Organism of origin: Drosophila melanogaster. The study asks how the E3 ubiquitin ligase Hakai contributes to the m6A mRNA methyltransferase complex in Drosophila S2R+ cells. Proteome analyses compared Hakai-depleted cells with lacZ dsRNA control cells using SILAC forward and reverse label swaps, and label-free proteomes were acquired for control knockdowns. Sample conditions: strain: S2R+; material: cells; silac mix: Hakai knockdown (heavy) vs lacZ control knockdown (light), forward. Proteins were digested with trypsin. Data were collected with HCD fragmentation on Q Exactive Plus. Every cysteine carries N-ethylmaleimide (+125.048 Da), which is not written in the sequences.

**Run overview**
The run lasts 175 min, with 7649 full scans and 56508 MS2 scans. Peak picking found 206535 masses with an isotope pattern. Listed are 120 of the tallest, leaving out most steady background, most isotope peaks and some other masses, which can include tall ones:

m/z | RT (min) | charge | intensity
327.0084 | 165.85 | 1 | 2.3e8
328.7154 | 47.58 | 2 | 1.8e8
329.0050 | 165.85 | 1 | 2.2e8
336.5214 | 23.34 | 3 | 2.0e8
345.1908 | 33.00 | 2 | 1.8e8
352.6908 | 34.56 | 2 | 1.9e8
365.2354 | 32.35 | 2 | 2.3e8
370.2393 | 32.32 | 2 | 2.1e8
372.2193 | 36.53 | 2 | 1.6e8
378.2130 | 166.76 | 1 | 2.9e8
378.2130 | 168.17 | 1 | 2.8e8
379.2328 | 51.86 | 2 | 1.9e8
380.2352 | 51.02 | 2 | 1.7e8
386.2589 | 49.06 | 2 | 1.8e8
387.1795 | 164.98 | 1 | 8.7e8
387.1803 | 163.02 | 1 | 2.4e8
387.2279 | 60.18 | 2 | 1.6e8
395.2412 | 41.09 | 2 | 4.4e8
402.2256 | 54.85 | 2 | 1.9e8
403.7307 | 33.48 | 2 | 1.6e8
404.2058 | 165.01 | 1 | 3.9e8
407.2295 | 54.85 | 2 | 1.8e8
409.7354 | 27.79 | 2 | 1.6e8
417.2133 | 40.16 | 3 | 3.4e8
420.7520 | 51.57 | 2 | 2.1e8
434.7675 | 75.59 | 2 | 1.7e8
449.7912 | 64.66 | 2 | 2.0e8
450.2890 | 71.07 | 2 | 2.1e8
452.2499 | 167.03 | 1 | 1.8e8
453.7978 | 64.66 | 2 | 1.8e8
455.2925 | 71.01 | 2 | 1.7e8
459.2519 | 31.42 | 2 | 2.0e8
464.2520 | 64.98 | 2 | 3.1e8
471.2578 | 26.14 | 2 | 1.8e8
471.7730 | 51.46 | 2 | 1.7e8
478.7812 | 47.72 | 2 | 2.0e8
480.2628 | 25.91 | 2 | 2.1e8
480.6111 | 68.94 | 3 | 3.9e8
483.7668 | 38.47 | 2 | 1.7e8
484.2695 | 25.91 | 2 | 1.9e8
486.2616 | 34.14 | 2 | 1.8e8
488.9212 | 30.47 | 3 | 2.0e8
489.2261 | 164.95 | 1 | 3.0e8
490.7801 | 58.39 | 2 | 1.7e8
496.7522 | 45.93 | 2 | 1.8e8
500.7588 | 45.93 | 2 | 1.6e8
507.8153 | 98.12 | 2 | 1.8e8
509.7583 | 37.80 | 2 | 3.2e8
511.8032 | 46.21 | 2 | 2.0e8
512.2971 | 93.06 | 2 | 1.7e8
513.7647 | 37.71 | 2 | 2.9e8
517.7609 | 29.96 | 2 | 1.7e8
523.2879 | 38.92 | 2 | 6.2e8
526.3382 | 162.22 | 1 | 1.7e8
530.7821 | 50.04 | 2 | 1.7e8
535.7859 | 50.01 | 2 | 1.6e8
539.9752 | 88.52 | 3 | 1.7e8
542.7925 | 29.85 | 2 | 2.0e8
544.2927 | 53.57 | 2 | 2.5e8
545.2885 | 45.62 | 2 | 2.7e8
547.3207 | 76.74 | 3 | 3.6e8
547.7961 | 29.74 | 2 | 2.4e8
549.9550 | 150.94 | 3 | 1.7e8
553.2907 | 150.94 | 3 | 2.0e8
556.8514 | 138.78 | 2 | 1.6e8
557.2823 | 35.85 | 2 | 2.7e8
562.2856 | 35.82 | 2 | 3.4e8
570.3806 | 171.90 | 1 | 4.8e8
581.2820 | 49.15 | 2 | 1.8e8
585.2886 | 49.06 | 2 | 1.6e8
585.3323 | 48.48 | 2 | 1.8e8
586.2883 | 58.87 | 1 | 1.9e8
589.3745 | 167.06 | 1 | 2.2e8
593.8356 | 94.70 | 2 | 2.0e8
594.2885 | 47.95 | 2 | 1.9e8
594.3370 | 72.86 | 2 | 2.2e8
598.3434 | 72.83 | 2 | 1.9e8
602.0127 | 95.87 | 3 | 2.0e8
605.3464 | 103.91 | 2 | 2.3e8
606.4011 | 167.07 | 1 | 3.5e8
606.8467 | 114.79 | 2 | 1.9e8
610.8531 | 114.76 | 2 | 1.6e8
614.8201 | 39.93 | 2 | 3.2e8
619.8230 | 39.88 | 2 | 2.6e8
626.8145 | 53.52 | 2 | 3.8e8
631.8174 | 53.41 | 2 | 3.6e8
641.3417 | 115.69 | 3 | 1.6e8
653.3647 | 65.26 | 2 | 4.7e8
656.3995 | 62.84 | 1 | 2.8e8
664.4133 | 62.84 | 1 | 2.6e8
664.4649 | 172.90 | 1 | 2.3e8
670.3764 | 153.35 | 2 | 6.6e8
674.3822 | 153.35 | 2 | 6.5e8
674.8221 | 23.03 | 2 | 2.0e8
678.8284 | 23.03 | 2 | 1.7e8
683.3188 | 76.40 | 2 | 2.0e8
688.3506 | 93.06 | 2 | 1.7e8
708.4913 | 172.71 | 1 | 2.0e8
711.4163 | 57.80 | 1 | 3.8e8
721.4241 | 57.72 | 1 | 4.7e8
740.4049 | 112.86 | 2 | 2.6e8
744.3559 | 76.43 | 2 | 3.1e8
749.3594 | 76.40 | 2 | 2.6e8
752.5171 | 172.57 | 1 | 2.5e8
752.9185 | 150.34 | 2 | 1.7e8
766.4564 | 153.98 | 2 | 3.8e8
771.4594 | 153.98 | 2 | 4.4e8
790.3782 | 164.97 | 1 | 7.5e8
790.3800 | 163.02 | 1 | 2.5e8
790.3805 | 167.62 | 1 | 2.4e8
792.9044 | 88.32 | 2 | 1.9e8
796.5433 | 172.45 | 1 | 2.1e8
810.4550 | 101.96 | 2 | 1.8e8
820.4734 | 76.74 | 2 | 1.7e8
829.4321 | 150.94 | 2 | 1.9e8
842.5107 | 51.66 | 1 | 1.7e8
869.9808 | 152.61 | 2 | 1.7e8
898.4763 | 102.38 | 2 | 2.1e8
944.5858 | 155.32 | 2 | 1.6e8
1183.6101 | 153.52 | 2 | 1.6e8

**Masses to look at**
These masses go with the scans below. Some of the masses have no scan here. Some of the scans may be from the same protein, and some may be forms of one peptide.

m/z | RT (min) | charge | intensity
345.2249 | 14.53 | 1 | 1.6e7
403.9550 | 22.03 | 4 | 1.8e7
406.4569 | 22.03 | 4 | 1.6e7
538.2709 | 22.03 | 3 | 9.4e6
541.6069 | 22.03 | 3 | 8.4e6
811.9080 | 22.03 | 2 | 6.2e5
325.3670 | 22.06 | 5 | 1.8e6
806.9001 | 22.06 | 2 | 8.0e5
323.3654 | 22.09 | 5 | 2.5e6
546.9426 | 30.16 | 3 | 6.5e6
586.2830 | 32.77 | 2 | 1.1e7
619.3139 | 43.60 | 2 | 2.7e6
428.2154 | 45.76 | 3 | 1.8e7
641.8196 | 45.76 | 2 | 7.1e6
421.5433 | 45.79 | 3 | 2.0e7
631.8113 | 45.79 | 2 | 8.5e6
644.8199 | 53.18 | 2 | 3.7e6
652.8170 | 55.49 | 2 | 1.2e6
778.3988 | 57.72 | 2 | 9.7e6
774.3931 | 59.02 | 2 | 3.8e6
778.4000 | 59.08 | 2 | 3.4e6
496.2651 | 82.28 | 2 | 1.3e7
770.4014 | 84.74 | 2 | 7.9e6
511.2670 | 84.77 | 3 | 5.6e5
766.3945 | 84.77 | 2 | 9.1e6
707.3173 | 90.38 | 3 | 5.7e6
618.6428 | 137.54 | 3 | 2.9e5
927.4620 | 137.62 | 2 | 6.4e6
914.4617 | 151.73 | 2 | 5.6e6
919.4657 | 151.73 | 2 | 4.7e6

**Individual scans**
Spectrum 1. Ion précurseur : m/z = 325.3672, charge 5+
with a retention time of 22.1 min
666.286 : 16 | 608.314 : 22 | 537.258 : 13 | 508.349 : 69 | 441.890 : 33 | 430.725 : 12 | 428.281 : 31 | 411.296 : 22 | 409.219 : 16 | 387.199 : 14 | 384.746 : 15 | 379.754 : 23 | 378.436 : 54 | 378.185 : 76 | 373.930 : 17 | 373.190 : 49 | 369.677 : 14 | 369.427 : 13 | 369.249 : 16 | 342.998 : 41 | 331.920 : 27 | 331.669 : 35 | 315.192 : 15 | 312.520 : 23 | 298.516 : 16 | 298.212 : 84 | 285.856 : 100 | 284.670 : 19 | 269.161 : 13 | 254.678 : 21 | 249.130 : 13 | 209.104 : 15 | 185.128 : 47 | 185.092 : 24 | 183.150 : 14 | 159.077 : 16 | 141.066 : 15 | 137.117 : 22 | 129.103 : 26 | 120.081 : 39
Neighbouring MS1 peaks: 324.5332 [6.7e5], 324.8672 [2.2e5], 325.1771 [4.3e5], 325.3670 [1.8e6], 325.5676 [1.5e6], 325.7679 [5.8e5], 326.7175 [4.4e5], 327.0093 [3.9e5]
Proposed sequence: LGEHLDNVHAQSHR[+10.0083]
Match confidence: 80%
From: Protein misato (mst, O01939), if the peptide is right
Peak assignments: 185.128 is y1, 409.219 is y3, 608.314 is y5, 373.190 is y6²⁺, 249.130 is y6³⁺, 537.258 is y9²⁺, 441.890 is y11³⁺

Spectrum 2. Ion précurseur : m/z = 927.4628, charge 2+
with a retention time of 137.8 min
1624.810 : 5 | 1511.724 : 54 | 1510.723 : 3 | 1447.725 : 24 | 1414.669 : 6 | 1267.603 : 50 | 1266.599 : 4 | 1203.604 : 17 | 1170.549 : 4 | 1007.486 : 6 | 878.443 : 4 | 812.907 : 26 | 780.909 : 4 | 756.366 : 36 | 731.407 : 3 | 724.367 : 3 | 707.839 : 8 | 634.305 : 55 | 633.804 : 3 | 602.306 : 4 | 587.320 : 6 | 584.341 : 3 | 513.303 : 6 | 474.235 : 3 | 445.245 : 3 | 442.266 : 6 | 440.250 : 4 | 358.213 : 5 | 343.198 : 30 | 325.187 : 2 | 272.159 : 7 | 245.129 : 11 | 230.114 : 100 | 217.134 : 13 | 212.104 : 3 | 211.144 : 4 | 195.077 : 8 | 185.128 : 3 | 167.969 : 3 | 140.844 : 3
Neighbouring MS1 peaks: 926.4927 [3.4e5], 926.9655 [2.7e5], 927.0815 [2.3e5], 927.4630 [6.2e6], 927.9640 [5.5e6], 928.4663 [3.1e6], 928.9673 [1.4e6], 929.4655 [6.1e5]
Proposed sequence: TQLPFPYEM[+15.9949]FAAGISR[+10.0083]
Match confidence: 99%
From: Protein misato (mst, O01939)
Peak assignments: 185.128 is y1, 272.159 is y2, 442.266 is y4, 513.303 is y5, 584.341 is y6, 731.407 is y7, 878.443 is y8, 1007.486 is y9, 1170.549 is y10, 1267.603 is y11, 634.305 is y11²⁺, 1414.669 is y12, 707.839 is y12²⁺, 1511.724 is y13, 756.366 is y13²⁺, 1624.810 is y14, 812.907 is y14²⁺, 230.114 is b2, 343.198 is b3, 440.250 is b4, 587.320 is b5, 1203.604 is y11-CH4SO, 602.306 is y11-CH4SO²⁺, 1447.725 is y13-CH4SO, 724.367 is y13-CH4SO²⁺, 780.909 is y14-CH4SO²⁺, 212.104 is b2-H2O, 325.187 is b3-H2O, 211.144 is internal-LP, 217.134 is internal-PF-CO, 245.129 is internal-PF, 358.213 is internal-LPF

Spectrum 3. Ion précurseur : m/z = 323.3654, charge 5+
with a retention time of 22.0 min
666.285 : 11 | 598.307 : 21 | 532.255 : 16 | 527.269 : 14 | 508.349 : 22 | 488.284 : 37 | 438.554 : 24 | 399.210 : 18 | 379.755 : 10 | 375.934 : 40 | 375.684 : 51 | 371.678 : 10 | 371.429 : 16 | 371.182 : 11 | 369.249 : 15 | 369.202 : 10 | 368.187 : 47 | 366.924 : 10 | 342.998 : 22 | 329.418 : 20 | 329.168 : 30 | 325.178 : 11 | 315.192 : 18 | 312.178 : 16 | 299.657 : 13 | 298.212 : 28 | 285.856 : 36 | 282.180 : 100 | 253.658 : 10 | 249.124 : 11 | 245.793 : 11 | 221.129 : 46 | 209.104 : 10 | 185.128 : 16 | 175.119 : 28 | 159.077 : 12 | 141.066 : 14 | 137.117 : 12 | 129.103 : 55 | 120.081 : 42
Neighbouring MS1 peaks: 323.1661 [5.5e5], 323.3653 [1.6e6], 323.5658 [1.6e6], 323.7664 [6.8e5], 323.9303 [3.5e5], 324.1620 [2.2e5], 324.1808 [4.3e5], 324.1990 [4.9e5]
Proposed sequence: LGEHLDNVHAQSHR
Match confidence: 99%
From: Protein misato (mst, O01939)
Peak assignments: 175.119 is y1, 312.178 is y2, 399.210 is y3, 527.269 is y4, 598.307 is y5, 299.657 is y5²⁺, 368.187 is y6²⁺, 245.793 is y6³⁺, 532.255 is y9²⁺, 438.554 is y11³⁺

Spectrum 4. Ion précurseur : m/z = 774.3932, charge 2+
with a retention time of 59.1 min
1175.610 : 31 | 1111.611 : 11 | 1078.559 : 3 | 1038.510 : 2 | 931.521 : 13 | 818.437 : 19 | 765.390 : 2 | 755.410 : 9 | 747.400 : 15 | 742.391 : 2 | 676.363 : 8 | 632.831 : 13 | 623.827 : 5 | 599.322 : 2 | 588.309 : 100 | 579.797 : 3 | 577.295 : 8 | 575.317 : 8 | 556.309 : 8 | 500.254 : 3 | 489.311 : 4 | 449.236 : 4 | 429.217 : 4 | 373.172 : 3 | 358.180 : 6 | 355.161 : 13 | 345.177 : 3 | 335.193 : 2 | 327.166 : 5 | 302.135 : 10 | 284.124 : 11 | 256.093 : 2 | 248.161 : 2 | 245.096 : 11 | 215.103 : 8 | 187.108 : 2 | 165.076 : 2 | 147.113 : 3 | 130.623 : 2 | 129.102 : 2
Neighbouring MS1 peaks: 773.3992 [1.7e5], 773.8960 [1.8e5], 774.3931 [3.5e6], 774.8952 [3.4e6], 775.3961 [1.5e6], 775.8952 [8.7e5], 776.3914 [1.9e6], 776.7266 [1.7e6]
Proposed sequence: VDSAPM[+15.9949]LAAVQNSTK
Match confidence: 99%
From: Protein misato (mst, O01939)
Peak assignments: 147.113 is y1, 248.161 is y2, 335.193 is y3, 449.236 is y4, 577.295 is y5, 676.363 is y6, 747.400 is y7, 818.437 is y8, 931.521 is y9, 1078.559 is y10, 1175.610 is y11, 588.309 is y11²⁺, 623.827 is y12²⁺, 215.103 is b2, 302.135 is b3, 373.172 is b4, 129.102 is y1-H2O, 1111.611 is y11-CH4SO, 556.309 is y11-CH4SO²⁺, 579.797 is y11-NH3²⁺, 284.124 is b3-H2O, 355.161 is b4-H2O, 187.108 is a2, 345.177 is a4, 742.391 is prec-CH4SO²⁺, 765.390 is prec-H2O²⁺, 245.096 is internal-PM[+15.9949], 358.180 is internal-PM[+15.9949]L, 429.217 is internal-APM[+15.9949]L, 500.254 is internal-PM[+15.9949]LAA, 599.322 is internal-PM[+15.9949]LAAV

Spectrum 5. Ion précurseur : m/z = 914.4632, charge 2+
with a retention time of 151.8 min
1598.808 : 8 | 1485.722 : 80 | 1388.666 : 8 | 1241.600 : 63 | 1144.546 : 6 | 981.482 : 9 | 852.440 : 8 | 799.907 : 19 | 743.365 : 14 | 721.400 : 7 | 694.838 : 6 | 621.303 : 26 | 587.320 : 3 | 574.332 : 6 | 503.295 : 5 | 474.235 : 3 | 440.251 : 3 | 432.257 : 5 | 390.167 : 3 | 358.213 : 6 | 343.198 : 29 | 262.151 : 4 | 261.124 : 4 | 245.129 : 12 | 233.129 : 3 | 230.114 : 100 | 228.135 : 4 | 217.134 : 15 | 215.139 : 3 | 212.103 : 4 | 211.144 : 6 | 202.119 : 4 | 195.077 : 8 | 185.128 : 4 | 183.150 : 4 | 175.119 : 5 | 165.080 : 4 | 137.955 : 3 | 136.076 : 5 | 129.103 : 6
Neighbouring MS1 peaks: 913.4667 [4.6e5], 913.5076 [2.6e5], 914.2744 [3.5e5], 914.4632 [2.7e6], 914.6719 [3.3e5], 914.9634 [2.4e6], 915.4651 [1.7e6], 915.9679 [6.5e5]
Against scan 2, the neutral mass is about 26.00 Da lighter. Recurring here: that scan's b2, b3, b4 and b5. Moved by the same mass, divided by the ion's charge: scan 2's y8 to 852.440, y9 to 981.482, y10 to 1144.546, y11 to 1241.600, y11²⁺ to 621.303.
Proposed sequence: TQLPFPYEMFAAGISR
Match confidence: 99%
From: Protein misato (mst, O01939)
Peak assignments: 175.119 is y1, 262.151 is y2, 432.257 is y4, 503.295 is y5, 574.332 is y6, 721.400 is y7, 852.440 is y8, 981.482 is y9, 1144.546 is y10, 1241.600 is y11, 621.303 is y11²⁺, 1388.666 is y12, 694.838 is y12²⁺, 1485.722 is y13, 743.365 is y13²⁺, 1598.808 is y14, 799.907 is y14²⁺, 230.114 is b2, 343.198 is b3, 440.251 is b4, 587.320 is b5, 358.213 is y3-NH3, 212.103 is b2-H2O, 202.119 is a2, 183.150 is internal-LP-CO, 211.144 is internal-LP, 217.134 is internal-PF-CO, 233.129 is internal-PY-CO, 245.129 is internal-PF, 261.124 is internal-PY, 390.167 is internal-PYE, 136.076 is imm Y

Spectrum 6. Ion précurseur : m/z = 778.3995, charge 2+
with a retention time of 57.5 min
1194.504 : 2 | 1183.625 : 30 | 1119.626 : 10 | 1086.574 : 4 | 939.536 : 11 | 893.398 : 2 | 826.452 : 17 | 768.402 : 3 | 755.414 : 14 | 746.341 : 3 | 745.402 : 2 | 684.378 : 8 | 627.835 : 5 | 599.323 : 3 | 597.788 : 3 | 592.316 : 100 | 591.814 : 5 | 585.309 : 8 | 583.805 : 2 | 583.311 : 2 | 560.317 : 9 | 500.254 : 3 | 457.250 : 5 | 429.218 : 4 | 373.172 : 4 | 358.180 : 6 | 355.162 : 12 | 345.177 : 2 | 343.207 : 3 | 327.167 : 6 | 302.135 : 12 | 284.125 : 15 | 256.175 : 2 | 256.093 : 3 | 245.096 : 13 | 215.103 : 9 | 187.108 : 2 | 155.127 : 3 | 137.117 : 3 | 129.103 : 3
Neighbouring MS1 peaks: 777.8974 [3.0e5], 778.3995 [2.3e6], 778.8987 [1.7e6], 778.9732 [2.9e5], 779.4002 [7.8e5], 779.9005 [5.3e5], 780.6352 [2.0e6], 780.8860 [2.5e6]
Relative to scan 4, the neutral mass is about 8.01 Da heavier. Shared peaks include scan 4's b2, b3 and b4. Shifted by that mass: that scan's y1 to 155.127, y2 to 256.175, y3 to 343.207, y4 to 457.250, y5 to 585.309.
Proposed sequence: VDSAPM[+15.9949]LAAVQNSTK[+8.0142]
Match confidence: 99%
From: Protein misato (mst, O01939)
Peak assignments: 155.127 is y1, 256.175 is y2, 343.207 is y3, 457.250 is y4, 585.309 is y5, 684.378 is y6, 755.414 is y7, 826.452 is y8, 939.536 is y9, 1086.574 is y10, 1183.625 is y11, 592.316 is y11²⁺, 627.835 is y12²⁺, 215.103 is b2, 302.135 is b3, 373.172 is b4, 137.117 is y1-H2O, 1119.626 is y11-CH4SO, 560.317 is y11-CH4SO²⁺, 583.311 is y11-H2O²⁺, 583.805 is y11-NH3²⁺, 284.125 is b3-H2O, 355.162 is b4-H2O, 187.108 is a2, 345.177 is a4, 245.096 is internal-PM[+15.9949], 358.180 is internal-PM[+15.9949]L, 429.218 is internal-APM[+15.9949]L, 500.254 is internal-PM[+15.9949]LAA, 599.323 is internal-PM[+15.9949]LAAV

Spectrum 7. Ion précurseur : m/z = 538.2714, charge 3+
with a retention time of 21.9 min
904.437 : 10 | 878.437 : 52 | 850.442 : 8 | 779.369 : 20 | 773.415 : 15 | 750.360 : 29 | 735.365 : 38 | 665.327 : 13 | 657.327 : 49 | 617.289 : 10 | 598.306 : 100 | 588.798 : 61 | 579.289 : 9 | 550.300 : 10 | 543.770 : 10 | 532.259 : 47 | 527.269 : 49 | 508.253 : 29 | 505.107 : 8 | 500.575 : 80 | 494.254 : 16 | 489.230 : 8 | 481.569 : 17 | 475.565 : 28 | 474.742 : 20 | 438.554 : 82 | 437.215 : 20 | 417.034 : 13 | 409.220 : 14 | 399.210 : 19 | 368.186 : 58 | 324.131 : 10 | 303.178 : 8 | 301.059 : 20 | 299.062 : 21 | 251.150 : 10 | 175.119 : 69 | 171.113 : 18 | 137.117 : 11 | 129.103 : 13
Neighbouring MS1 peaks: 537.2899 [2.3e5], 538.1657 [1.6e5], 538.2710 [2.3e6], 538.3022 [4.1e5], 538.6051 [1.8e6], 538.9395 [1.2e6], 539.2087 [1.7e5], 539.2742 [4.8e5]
Same neutral mass as scan 3, at another charge and at about the same time. Shared peaks include that scan's y1, y3, y4, y5, y6²⁺, y9²⁺ and y11³⁺.
Proposed sequence: LGEHLDNVHAQSHR
Match confidence: 99%
From: Protein misato (mst, O01939)
Peak assignments: 175.119 is y1, 399.210 is y3, 527.269 is y4, 598.306 is y5, 735.365 is y6, 368.186 is y6²⁺, 474.742 is y8²⁺, 532.259 is y9²⁺, 588.798 is y10²⁺, 657.327 is y11²⁺, 438.554 is y11³⁺, 481.569 is y12³⁺, 750.360 is y13²⁺, 500.575 is y13³⁺, 171.113 is b2, 437.215 is b4, 550.300 is b5, 665.327 is b6, 779.369 is b7, 878.437 is b8, 508.253 is b9²⁺, 543.770 is b10²⁺, 409.220 is a4, 850.442 is a8, 251.150 is internal-HL, 324.131 is internal-GEH

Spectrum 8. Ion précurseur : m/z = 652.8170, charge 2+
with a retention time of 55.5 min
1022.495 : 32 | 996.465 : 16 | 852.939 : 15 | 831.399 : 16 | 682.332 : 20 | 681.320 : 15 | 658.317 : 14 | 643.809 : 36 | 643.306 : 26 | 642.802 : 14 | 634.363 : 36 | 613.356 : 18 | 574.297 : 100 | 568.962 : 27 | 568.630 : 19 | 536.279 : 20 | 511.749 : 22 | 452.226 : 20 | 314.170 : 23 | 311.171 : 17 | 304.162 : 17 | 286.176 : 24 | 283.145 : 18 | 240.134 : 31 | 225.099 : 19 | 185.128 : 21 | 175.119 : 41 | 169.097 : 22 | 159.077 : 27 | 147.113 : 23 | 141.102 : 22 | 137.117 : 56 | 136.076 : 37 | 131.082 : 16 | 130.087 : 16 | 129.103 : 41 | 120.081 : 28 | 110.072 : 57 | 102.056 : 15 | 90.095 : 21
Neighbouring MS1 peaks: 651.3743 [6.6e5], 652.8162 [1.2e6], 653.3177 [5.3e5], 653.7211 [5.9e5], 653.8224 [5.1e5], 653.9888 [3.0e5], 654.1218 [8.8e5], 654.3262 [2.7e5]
Proposed sequence: [+42.0106]-DGYRLPEGAER
Match confidence: 35%
From: Protein misato (mst, O01939), if the peptide is right
Peak assignments: 175.119 is y1, 304.162 is y2, 658.317 is y6, 574.297 is y10²⁺, 643.809 is prec-H2O²⁺, 102.056 is imm E, 136.076 is imm Y

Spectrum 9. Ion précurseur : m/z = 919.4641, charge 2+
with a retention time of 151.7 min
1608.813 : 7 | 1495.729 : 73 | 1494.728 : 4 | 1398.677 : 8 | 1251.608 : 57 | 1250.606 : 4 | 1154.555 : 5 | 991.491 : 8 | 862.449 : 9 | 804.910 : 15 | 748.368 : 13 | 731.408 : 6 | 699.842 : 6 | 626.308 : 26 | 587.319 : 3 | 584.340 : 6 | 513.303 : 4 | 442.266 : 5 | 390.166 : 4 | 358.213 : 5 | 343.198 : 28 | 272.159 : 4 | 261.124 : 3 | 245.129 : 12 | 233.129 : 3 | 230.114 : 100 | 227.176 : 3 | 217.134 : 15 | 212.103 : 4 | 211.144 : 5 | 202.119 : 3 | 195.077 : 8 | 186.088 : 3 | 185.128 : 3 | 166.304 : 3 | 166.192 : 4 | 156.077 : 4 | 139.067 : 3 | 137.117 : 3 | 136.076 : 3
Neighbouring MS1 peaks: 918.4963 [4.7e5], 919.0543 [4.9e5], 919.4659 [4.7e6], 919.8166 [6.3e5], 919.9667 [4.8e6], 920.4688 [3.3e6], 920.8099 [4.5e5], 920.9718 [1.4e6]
Compared with scan 5, this peptide measures about 10.00 Da heavier. Recurring here: scan 5's b2, b3 and b5. Moved by the same mass: that scan's y2 to 272.159, y4 to 442.266, y5 to 513.303, y6 to 584.340, y7 to 731.408.
Proposed sequence: TQLPFPYEMFAAGISR[+10.0083]
Match confidence: 99%
From: Protein misato (mst, O01939)
Peak assignments: 185.128 is y1, 272.159 is y2, 442.266 is y4, 513.303 is y5, 584.340 is y6, 731.408 is y7, 862.449 is y8, 991.491 is y9, 1154.555 is y10, 1251.608 is y11, 626.308 is y11²⁺, 1398.677 is y12, 699.842 is y12²⁺, 1495.729 is y13, 748.368 is y13²⁺, 1608.813 is y14, 804.910 is y14²⁺, 230.114 is b2, 343.198 is b3, 587.319 is b5, 212.103 is b2-H2O, 202.119 is a2, 211.144 is internal-LP, 217.134 is internal-PF-CO, 233.129 is internal-PY-CO, 245.129 is internal-PF, 261.124 is internal-PY, 358.213 is internal-LPF, 390.166 is internal-PYE, 136.076 is imm Y

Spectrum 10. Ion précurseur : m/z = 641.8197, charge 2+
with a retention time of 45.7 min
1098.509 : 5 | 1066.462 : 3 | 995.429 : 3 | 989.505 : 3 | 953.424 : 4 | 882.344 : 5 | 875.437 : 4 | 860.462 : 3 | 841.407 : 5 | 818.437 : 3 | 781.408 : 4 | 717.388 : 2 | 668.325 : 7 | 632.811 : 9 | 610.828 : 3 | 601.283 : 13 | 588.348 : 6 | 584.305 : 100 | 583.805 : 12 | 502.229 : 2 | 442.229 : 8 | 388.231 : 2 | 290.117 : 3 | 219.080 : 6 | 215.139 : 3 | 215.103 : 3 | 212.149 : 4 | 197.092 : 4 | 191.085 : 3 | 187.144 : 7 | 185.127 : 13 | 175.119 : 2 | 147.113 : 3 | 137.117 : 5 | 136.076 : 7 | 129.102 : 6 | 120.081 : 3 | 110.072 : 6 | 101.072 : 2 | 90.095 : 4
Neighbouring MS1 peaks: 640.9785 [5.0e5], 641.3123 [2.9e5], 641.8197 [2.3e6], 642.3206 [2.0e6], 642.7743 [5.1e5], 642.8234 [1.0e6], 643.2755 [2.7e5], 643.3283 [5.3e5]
Proposed sequence: DGYR[+10.0083]LPEGAER[+10.0083]
Match confidence: 99%
From: Protein misato (mst, O01939)
Peak assignments: 185.127 is y1, 442.229 is y4, 668.325 is y6, 781.408 is y7, 584.305 is y10²⁺, 502.229 is b4, 841.407 is b7, 1098.509 is b10, 632.811 is prec-H2O²⁺, 136.076 is imm Y

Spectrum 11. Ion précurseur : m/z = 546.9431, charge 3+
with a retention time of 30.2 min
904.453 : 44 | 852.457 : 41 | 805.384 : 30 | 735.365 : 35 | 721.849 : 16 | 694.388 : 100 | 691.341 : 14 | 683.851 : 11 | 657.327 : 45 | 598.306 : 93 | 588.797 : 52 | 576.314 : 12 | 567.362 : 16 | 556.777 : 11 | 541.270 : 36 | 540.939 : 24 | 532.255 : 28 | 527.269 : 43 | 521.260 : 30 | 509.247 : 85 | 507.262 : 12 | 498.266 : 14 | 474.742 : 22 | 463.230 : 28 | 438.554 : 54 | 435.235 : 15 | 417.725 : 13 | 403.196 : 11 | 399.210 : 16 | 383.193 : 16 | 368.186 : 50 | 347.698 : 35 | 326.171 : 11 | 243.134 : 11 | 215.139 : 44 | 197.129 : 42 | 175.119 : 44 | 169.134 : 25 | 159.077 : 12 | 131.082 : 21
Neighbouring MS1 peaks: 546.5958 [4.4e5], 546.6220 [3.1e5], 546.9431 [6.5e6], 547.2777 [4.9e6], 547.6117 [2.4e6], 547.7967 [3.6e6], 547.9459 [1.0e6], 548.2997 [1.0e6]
Compared with scan 7, the neutral mass is about 26.02 Da heavier. Shared peaks include scan 7's y5, y6, y6²⁺, y8²⁺, y9²⁺, y10²⁺, y11²⁺ and y11³⁺. Shifted by that mass: that scan's b2 to 197.129, b4 to 463.230, b5 to 576.314, b6 to 691.341, b7 to 805.384.
Proposed sequence: [+26.0157]-LGEHLDNVHAQSHR
Match confidence: 70%
From: Protein misato (mst, O01939), if the peptide is right
Peak assignments: 175.119 is y1, 399.210 is y3, 527.269 is y4, 598.306 is y5, 735.365 is y6, 368.186 is y6²⁺, 417.725 is y7²⁺, 474.742 is y8²⁺, 532.255 is y9²⁺, 588.797 is y10²⁺, 657.327 is y11²⁺, 438.554 is y11³⁺, 721.849 is y12²⁺, 197.129 is b2, 326.171 is b3, 463.230 is b4, 576.314 is b5, 691.341 is b6, 805.384 is b7, 403.196 is b7²⁺, 904.453 is b8, 521.260 is b9²⁺, 556.777 is b10²⁺, 169.134 is a2, 435.235 is a4, 540.939 is prec-H2O³⁺, 541.270 is prec-NH3³⁺

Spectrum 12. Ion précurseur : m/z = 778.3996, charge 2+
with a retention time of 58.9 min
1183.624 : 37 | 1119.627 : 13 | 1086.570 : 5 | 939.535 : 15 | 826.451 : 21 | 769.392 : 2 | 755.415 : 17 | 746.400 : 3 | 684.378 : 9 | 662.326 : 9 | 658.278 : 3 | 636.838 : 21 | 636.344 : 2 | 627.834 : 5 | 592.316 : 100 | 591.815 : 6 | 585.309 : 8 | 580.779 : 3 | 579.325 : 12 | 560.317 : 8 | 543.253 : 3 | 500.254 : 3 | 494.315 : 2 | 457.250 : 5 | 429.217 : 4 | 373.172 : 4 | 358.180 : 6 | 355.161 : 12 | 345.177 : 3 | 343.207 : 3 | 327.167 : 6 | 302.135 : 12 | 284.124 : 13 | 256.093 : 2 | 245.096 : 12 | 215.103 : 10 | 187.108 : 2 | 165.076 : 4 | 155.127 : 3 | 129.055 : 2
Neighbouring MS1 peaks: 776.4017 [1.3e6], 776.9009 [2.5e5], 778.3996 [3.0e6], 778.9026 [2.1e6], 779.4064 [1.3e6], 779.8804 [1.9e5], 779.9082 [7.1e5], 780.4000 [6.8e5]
The same precursor as scan 6. The peaks in common include that scan's y6, y7, y8, y9, y10, y11, y11²⁺ and y12²⁺.
Proposed sequence: VDSAPM[+15.9949]LAAVQNSTK[+8.0142]
Match confidence: 99%
From: Protein misato (mst, O01939)
Peak assignments: 155.127 is y1, 343.207 is y3, 457.250 is y4, 585.309 is y5, 684.378 is y6, 755.415 is y7, 826.451 is y8, 939.535 is y9, 1086.570 is y10, 1183.624 is y11, 592.316 is y11²⁺, 627.834 is y12²⁺, 215.103 is b2, 302.135 is b3, 373.172 is b4, 1119.627 is y11-CH4SO, 560.317 is y11-CH4SO²⁺, 284.124 is b3-H2O, 355.161 is b4-H2O, 187.108 is a2, 345.177 is a4, 746.400 is prec-CH4SO²⁺, 769.392 is prec-H2O²⁺, 245.096 is internal-PM[+15.9949], 358.180 is internal-PM[+15.9949]L, 429.217 is internal-APM[+15.9949]L, 500.254 is internal-PM[+15.9949]LAA

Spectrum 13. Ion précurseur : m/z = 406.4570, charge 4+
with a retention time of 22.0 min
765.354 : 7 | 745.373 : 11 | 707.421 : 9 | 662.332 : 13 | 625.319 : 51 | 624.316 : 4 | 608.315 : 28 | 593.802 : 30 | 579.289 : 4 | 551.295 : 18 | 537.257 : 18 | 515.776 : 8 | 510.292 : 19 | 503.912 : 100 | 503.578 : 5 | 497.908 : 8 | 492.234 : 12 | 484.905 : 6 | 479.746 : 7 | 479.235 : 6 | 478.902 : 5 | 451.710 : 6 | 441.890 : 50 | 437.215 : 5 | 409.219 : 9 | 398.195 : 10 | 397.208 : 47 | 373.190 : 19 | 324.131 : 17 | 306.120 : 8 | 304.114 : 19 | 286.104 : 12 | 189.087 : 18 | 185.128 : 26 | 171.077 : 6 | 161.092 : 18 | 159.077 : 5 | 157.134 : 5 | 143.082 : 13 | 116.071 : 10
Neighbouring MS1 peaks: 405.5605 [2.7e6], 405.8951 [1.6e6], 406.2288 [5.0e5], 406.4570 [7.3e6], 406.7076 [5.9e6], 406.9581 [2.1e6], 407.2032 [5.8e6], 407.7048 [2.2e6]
Against scan 7, this peptide measures about 10.01 Da heavier. Recurring here: scan 7's b4. Moved by the same mass, divided by the ion's charge: scan 7's y1 to 185.128, y3 to 409.219, y5 to 608.315, y6 to 745.373, y6²⁺ to 373.190.
Proposed sequence: LGEHLDNVHAQSHR[+10.0083]
Match confidence: 99%
From: Protein misato (mst, O01939)
Peak assignments: 185.128 is y1, 409.219 is y3, 608.315 is y5, 745.373 is y6, 373.190 is y6²⁺, 479.746 is y8²⁺, 537.257 is y9²⁺, 593.802 is y10²⁺, 662.332 is y11²⁺, 441.890 is y11³⁺, 484.905 is y12³⁺, 503.912 is y13³⁺, 437.215 is b4, 306.120 is internal-GEH-H2O, 324.131 is internal-GEH

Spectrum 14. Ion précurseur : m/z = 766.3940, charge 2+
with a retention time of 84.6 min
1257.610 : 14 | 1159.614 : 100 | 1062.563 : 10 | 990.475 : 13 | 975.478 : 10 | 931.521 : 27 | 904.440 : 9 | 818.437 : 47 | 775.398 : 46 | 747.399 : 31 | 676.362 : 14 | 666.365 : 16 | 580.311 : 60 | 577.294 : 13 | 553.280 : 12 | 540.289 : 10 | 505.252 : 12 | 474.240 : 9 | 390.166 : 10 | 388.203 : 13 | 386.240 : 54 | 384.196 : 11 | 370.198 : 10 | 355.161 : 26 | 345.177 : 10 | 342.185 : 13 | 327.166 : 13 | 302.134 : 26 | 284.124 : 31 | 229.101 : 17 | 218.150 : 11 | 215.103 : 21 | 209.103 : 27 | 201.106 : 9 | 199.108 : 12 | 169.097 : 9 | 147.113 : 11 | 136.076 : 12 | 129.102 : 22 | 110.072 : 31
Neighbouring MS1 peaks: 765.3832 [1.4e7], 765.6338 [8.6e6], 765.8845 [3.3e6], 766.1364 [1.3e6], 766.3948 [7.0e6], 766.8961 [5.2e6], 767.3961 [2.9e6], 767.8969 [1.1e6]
Compared with scan 4, the neutral mass is about 16.00 Da lighter. The peaks in common include scan 4's b2, b3, y1, y5, y6, y7, y8 and y9. Shifted by that mass, divided by the ion's charge: scan 4's y10 to 1062.563, y11 to 1159.614, y11²⁺ to 580.311.
Proposed sequence: VDSAPMLAAVQNSTK
Match confidence: 99%
From: Protein misato (mst, O01939)
Peak assignments: 147.113 is y1, 577.294 is y5, 676.362 is y6, 747.399 is y7, 818.437 is y8, 931.521 is y9, 1062.563 is y10, 1159.614 is y11, 580.311 is y11²⁺, 215.103 is b2, 302.134 is b3, 129.102 is y1-H2O, 284.124 is b3-H2O, 355.161 is b4-H2O, 169.097 is internal-AP, 201.106 is internal-PM-CO, 229.101 is internal-PM, 342.185 is internal-PML
Further peaks fit a co-eluting peptide: HAGKEPFPTIYVDTKDPNAAEPYEPAAK (4+), giving 209.103 is b2, 218.150 is y2, 386.240 is y4, 775.398 is y7, 904.440 is y8, 975.478 is y9, 1257.610 is y12

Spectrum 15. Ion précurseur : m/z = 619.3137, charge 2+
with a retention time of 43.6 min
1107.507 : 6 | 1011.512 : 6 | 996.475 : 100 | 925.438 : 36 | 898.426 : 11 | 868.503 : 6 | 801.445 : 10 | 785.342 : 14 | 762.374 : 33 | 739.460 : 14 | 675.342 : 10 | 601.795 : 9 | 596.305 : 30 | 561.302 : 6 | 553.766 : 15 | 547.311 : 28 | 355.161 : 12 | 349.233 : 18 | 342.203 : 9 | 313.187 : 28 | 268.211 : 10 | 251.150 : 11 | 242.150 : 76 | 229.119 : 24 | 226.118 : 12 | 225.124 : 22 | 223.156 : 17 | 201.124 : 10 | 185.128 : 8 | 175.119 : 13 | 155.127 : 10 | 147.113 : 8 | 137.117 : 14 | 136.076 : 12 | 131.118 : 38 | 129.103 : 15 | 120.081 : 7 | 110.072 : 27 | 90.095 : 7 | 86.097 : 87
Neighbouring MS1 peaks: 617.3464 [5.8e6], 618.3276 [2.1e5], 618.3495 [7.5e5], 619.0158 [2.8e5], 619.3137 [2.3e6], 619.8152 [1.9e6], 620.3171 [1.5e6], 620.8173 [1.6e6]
Proposed sequence: LQAYSNSGLER
Match confidence: 99%
From: Protein misato (mst, O01939)
Peak assignments: 175.119 is y1, 561.302 is y5, 675.342 is y6, 762.374 is y7, 925.438 is y8, 996.475 is y9, 242.150 is b2, 313.187 is b3, 1107.507 is y10-NH3, 553.766 is y10-H2O²⁺, 225.124 is b2-NH3, 86.097 is imm L/I, 136.076 is imm Y

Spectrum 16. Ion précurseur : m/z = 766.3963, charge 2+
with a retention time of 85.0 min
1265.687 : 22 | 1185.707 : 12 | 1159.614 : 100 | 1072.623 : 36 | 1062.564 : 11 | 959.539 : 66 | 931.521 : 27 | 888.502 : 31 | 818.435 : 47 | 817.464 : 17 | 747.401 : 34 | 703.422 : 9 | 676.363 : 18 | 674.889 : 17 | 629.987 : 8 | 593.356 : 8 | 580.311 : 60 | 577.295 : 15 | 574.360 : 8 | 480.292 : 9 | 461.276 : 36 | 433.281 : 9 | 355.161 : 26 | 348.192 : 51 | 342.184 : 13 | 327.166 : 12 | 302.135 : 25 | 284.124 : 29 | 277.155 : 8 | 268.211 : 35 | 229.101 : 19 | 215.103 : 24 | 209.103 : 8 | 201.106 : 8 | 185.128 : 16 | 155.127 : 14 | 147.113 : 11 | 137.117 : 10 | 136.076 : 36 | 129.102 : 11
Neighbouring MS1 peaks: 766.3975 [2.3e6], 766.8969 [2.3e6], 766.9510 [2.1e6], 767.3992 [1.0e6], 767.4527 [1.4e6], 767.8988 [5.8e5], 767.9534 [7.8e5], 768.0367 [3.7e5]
Same precursor as scan 14 and at about the same time. Shared peaks include scan 14's y5, y6, y7, y8, y9, y10, y11 and y11²⁺.
Proposed sequence: VDSAPMLAAVQNSTK
Match confidence: 99%
From: Protein misato (mst, O01939)
Peak assignments: 147.113 is y1, 577.295 is y5, 676.363 is y6, 747.401 is y7, 818.435 is y8, 931.521 is y9, 1062.564 is y10, 1159.614 is y11, 580.311 is y11²⁺, 215.103 is b2, 302.135 is b3, 129.102 is y1-H2O, 284.124 is b3-H2O, 355.161 is b4-H2O, 185.128 is internal-LA, 201.106 is internal-PM-CO, 229.101 is internal-PM, 342.184 is internal-PML

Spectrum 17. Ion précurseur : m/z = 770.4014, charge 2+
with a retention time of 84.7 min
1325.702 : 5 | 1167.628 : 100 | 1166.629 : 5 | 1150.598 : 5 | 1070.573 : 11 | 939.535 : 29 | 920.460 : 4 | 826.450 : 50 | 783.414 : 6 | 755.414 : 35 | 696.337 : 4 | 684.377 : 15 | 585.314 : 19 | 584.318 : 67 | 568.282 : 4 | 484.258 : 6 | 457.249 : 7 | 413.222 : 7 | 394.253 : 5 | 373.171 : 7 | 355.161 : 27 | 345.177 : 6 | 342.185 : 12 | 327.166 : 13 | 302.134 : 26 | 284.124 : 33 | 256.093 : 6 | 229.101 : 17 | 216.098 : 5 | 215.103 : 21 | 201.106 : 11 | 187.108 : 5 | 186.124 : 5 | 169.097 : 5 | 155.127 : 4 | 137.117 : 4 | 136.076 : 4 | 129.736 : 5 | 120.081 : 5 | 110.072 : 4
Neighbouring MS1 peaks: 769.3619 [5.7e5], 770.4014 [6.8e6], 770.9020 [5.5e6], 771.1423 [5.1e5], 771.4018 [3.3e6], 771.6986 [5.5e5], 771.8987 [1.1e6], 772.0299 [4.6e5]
Against scan 16, this peptide measures about 8.01 Da heavier. Shared peaks include that scan's b2 and b3. Moved by the same mass: that scan's y1 to 155.127, y5 to 585.314, y6 to 684.377, y7 to 755.414, y8 to 826.450.
Proposed sequence: VDSAPMLAAVQNSTK[+8.0142]
Match confidence: 99%
From: Protein misato (mst, O01939)
Peak assignments: 155.127 is y1, 457.249 is y4, 585.314 is y5, 684.377 is y6, 755.414 is y7, 826.450 is y8, 939.535 is y9, 1070.573 is y10, 1167.628 is y11, 584.318 is y11²⁺, 1325.702 is y13, 215.103 is b2, 302.134 is b3, 373.171 is b4, 137.117 is y1-H2O, 568.282 is y5-NH3, 1150.598 is y11-NH3, 284.124 is b3-H2O, 355.161 is b4-H2O, 696.337 is b7-H2O, 187.108 is a2, 345.177 is a4, 169.097 is internal-AP, 201.106 is internal-PM-CO, 229.101 is internal-PM, 342.185 is internal-PML, 413.222 is internal-APML, 484.258 is internal-PMLAA

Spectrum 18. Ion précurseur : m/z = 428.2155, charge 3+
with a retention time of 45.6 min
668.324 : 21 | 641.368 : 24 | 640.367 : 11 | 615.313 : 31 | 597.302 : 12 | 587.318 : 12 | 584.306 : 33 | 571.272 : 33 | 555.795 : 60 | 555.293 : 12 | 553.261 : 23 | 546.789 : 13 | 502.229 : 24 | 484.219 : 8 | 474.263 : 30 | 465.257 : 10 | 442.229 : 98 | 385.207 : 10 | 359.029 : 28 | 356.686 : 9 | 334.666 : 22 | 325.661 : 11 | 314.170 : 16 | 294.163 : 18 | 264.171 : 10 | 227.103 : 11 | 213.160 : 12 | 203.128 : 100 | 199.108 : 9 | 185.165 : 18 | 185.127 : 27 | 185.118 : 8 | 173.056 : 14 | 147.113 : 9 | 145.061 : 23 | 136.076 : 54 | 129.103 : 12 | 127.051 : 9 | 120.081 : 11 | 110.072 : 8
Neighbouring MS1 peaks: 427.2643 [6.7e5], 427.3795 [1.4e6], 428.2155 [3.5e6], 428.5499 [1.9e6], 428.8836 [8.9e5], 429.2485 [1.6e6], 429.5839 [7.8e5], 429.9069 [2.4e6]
The same neutral mass as scan 10, at another charge and at about the same time. Recurring here: scan 10's b4, y1, y4, y6 and y10²⁺.
Proposed sequence: DGYR[+10.0083]LPEGAER[+10.0083]
Match confidence: 99%
From: Protein misato (mst, O01939)
Peak assignments: 185.127 is y1, 314.170 is y2, 385.207 is y3, 442.229 is y4, 571.272 is y5, 668.324 is y6, 334.666 is y6²⁺, 474.263 is y8²⁺, 555.795 is y9²⁺, 584.306 is y10²⁺, 173.056 is b2, 502.229 is b4, 615.313 is b5, 356.686 is b6²⁺, 553.261 is y5-H2O, 325.661 is y6-H2O²⁺, 465.257 is y8-H2O²⁺, 546.789 is y9-H2O²⁺, 484.219 is b4-H2O, 597.302 is b5-H2O, 145.061 is a2, 587.318 is a5, 199.108 is internal-PE-CO, 227.103 is internal-PE, 136.076 is imm Y

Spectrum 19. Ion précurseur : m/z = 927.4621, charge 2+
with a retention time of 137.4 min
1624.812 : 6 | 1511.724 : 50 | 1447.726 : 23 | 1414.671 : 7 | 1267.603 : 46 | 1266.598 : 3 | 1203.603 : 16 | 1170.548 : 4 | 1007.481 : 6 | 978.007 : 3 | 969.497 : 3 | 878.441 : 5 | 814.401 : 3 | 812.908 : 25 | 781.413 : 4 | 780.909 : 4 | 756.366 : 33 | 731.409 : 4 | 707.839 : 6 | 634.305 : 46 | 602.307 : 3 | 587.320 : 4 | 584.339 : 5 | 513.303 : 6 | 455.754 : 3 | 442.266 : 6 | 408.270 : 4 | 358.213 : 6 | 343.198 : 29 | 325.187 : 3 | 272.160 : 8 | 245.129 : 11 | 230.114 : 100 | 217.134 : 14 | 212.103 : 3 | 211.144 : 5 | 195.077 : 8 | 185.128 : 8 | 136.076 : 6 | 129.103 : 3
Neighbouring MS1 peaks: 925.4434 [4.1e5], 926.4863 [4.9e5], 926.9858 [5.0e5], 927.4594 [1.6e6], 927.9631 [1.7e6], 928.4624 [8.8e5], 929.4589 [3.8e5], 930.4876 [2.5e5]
The same precursor as scan 2 and at about the same time. Shared peaks include that scan's y11, y11²⁺, y12, y12²⁺, y13, y13²⁺, y14 and y14²⁺.
Proposed sequence: TQLPFPYEM[+15.9949]FAAGISR[+10.0083]
Match confidence: 99%
From: Protein misato (mst, O01939)
Peak assignments: 185.128 is y1, 272.160 is y2, 442.266 is y4, 513.303 is y5, 584.339 is y6, 731.409 is y7, 878.441 is y8, 1007.481 is y9, 1170.548 is y10, 1267.603 is y11, 634.305 is y11²⁺, 1414.671 is y12, 707.839 is y12²⁺, 1511.724 is y13, 756.366 is y13²⁺, 1624.812 is y14, 812.908 is y14²⁺, 230.114 is b2, 343.198 is b3, 587.320 is b5, 1203.603 is y11-CH4SO, 602.307 is y11-CH4SO²⁺, 1447.726 is y13-CH4SO, 780.909 is y14-CH4SO²⁺, 212.103 is b2-H2O, 325.187 is b3-H2O, 211.144 is internal-LP, 217.134 is internal-PF-CO, 245.129 is internal-PF, 358.213 is internal-LPF, 136.076 is imm Y, 781.413 is y14-CH4SO²⁺+i

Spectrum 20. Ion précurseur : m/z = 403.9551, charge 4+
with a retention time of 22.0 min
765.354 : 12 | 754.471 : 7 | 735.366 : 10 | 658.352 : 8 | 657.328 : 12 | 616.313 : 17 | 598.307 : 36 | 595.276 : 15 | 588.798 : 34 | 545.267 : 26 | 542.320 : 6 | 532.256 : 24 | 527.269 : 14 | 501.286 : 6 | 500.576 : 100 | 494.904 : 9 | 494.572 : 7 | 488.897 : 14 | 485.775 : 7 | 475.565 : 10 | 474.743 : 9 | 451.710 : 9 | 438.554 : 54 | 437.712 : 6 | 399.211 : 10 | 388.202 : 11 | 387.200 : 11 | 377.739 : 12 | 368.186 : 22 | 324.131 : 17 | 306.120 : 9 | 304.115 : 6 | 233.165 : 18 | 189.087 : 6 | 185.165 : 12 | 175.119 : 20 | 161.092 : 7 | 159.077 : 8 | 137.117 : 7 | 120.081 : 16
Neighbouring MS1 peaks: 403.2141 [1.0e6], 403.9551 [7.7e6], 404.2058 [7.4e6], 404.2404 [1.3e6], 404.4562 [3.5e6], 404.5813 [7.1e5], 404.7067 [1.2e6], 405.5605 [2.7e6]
Same neutral mass as scan 3, at another charge and at about the same time. Recurring here: that scan's y1, y3, y4, y5, y6²⁺, y9²⁺ and y11³⁺.
Proposed sequence: LGEHLDNVHAQSHR
Match confidence: 99%
From: Protein misato (mst, O01939)
Peak assignments: 175.119 is y1, 399.211 is y3, 527.269 is y4, 598.307 is y5, 735.366 is y6, 368.186 is y6²⁺, 474.743 is y8²⁺, 532.256 is y9²⁺, 588.798 is y10²⁺, 657.328 is y11²⁺, 438.554 is y11³⁺, 500.576 is y13³⁺, 306.120 is internal-GEH-H2O, 324.131 is internal-GEH

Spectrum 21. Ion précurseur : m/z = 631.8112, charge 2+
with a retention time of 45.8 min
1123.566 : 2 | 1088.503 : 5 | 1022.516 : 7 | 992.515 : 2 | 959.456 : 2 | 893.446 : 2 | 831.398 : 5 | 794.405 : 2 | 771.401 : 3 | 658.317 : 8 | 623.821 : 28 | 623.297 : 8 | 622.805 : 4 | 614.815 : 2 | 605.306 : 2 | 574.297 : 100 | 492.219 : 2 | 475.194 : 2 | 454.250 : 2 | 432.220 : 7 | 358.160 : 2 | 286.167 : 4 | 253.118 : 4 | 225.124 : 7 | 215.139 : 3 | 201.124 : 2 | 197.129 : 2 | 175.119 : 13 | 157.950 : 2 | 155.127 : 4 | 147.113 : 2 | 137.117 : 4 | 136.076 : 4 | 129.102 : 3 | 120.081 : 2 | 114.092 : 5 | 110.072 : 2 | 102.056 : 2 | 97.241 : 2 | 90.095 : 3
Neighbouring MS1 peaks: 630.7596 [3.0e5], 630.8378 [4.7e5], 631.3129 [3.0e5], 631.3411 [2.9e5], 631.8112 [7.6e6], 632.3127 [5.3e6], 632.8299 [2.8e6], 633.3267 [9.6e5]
Proposed sequence: DGYRLPEGAER
Match confidence: 99%
From: Protein misato (mst, O01939)
Peak assignments: 175.119 is y1, 432.220 is y4, 658.317 is y6, 771.401 is y7, 574.297 is y10²⁺, 492.219 is b4, 605.306 is b5, 831.398 is b7, 959.456 is b9, 1088.503 is b10, 475.194 is b4-NH3, 622.805 is prec-H2O²⁺, 623.297 is prec-NH3²⁺, 102.056 is imm E, 136.076 is imm Y

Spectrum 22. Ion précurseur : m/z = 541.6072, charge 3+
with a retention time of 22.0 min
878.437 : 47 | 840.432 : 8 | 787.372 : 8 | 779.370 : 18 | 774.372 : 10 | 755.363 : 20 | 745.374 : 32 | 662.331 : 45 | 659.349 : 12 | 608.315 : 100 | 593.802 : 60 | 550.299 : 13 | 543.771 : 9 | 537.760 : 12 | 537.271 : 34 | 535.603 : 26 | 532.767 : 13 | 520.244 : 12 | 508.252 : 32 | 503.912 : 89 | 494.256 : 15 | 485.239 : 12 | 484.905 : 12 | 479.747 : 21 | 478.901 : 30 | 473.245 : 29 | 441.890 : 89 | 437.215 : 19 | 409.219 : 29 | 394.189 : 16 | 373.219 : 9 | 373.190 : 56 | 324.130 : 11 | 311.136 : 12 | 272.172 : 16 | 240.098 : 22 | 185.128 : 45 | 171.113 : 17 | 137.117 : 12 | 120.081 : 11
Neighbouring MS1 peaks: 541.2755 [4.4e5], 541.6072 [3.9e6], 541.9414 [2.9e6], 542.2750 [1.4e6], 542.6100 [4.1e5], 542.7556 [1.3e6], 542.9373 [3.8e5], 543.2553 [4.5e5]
Same neutral mass as scan 13, at another charge and at about the same time. Shared peaks include scan 13's y6, y6²⁺, y8²⁺, y10²⁺, y11²⁺, y11³⁺, y12³⁺ and y13³⁺.
Proposed sequence: LGEHLDNVHAQSHR[+10.0083]
Match confidence: 99%
From: Protein misato (mst, O01939)
Peak assignments: 185.128 is y1, 409.219 is y3, 608.315 is y5, 745.374 is y6, 373.190 is y6²⁺, 479.747 is y8²⁺, 593.802 is y10²⁺, 662.331 is y11²⁺, 441.890 is y11³⁺, 484.905 is y12³⁺, 755.363 is y13²⁺, 503.912 is y13³⁺, 171.113 is b2, 437.215 is b4, 550.299 is b5, 779.370 is b7, 878.437 is b8, 508.252 is b9²⁺, 543.771 is b10²⁺, 535.603 is prec-H2O³⁺, 324.130 is internal-GEH, 485.239 is y12³⁺+i

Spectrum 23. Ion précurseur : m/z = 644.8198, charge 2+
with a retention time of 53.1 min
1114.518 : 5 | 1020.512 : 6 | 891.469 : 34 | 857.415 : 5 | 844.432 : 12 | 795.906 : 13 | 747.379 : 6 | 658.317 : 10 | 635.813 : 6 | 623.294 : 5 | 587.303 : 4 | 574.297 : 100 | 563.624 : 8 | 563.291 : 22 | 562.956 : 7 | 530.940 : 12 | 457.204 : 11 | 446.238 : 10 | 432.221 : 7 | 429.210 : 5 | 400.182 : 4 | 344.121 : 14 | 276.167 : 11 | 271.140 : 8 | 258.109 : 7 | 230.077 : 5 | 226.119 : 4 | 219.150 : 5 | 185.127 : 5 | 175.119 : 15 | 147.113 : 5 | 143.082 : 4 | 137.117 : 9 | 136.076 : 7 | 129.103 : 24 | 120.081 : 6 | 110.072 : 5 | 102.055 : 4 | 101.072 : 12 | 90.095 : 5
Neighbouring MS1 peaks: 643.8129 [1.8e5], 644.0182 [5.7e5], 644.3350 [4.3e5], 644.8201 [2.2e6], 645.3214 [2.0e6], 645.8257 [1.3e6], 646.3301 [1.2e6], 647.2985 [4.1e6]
Proposed sequence: [+26.0157]-DGYRLPEGAER
Match confidence: 35%
From: Protein misato (mst, O01939), if the peptide is right
Peak assignments: 175.119 is y1, 432.221 is y4, 658.317 is y6, 574.297 is y10²⁺, 857.415 is b7, 429.210 is b7²⁺, 1114.518 is b10, 344.121 is b3-H2O, 635.813 is prec-H2O²⁺, 258.109 is internal-EGA, 102.055 is imm E, 136.076 is imm Y

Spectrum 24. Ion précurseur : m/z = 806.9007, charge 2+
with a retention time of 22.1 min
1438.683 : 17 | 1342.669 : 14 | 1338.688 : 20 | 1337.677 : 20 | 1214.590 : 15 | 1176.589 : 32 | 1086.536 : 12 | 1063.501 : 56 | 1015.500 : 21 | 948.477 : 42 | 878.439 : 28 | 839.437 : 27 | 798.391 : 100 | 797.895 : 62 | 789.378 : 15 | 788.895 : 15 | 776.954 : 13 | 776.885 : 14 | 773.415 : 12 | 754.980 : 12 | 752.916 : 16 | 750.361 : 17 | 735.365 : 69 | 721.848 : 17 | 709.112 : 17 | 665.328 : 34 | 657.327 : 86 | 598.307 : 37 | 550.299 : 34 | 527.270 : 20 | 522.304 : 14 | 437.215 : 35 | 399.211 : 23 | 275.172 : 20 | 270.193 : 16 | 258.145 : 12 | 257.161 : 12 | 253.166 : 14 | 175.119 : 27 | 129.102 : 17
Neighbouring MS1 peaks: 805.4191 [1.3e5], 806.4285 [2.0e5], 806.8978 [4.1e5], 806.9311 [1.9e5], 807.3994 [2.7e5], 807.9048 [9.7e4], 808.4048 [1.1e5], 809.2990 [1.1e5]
Same neutral mass as scan 3, at another charge and at about the same time. Recurring here: that scan's y1, y3, y4 and y5.
Proposed sequence: LGEHLDNVHAQSHR
Match confidence: 99%
From: Protein misato (mst, O01939)
Peak assignments: 175.119 is y1, 399.211 is y3, 527.270 is y4, 598.307 is y5, 735.365 is y6, 948.477 is y8, 1063.501 is y9, 1176.589 is y10, 657.327 is y11²⁺, 721.848 is y12²⁺, 750.361 is y13²⁺, 437.215 is b4, 550.299 is b5, 665.328 is b6, 878.439 is b8, 1015.500 is b9, 1086.536 is b10, 1214.590 is b11, 1438.683 is b13, 522.304 is a5, 797.895 is prec-H2O²⁺, 798.391 is prec-NH3²⁺

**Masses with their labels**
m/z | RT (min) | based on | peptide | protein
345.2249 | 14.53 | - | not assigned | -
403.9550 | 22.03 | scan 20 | LGEHLDNVHAQSHR | mst
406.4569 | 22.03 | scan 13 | LGEHLDNVHAQSHR[+10.0083] | mst
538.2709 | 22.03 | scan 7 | LGEHLDNVHAQSHR | mst
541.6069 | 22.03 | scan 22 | LGEHLDNVHAQSHR[+10.0083] | mst
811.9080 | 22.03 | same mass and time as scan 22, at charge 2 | LGEHLDNVHAQSHR[+10.0083] | mst
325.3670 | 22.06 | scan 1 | LGEHLDNVHAQSHR[+10.0083] (uncertain) | mst, if the peptide is right
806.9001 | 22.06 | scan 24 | LGEHLDNVHAQSHR | mst
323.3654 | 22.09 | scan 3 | LGEHLDNVHAQSHR | mst
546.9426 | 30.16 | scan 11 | [+26.0157]-LGEHLDNVHAQSHR (uncertain) | mst, if the peptide is right
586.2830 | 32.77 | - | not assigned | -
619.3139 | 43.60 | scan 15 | LQAYSNSGLER | mst
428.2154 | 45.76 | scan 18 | DGYR[+10.0083]LPEGAER[+10.0083] | mst
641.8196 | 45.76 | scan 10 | DGYR[+10.0083]LPEGAER[+10.0083] | mst
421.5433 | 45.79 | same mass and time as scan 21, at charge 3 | DGYRLPEGAER | mst
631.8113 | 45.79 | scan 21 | DGYRLPEGAER | mst
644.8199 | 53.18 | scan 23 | [+26.0157]-DGYRLPEGAER (only a guess) | mst, if the peptide is right
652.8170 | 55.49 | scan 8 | [+42.0106]-DGYRLPEGAER (only a guess) | mst, if the peptide is right
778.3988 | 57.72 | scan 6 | VDSAPM[+15.9949]LAAVQNSTK[+8.0142] | mst
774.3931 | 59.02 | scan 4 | VDSAPM[+15.9949]LAAVQNSTK | mst
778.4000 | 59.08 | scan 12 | VDSAPM[+15.9949]LAAVQNSTK[+8.0142] | mst
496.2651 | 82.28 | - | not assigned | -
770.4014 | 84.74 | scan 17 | VDSAPMLAAVQNSTK[+8.0142] | mst
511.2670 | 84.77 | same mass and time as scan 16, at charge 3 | VDSAPMLAAVQNSTK | mst
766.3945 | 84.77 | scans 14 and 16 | VDSAPMLAAVQNSTK | mst
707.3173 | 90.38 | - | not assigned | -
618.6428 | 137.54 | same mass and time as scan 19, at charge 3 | TQLPFPYEM[+15.9949]FAAGISR[+10.0083] | mst
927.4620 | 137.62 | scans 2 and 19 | TQLPFPYEM[+15.9949]FAAGISR[+10.0083] | mst
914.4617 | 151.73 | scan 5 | TQLPFPYEMFAAGISR | mst
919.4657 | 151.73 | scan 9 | TQLPFPYEMFAAGISR[+10.0083] | mst

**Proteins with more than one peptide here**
- Scans 2, 3, 4, 5, 6, 7, 9, 10, 12, 13, 14, 15, 16, 17, 18, 19, 20, 21, 22 and 24: 5 peptides of Protein misato (mst, O01939). These scans cover residues 475-501, 507-535 and 541-551 of its 574 residues. Scans 1, 8, 11 and 23 may belong here too.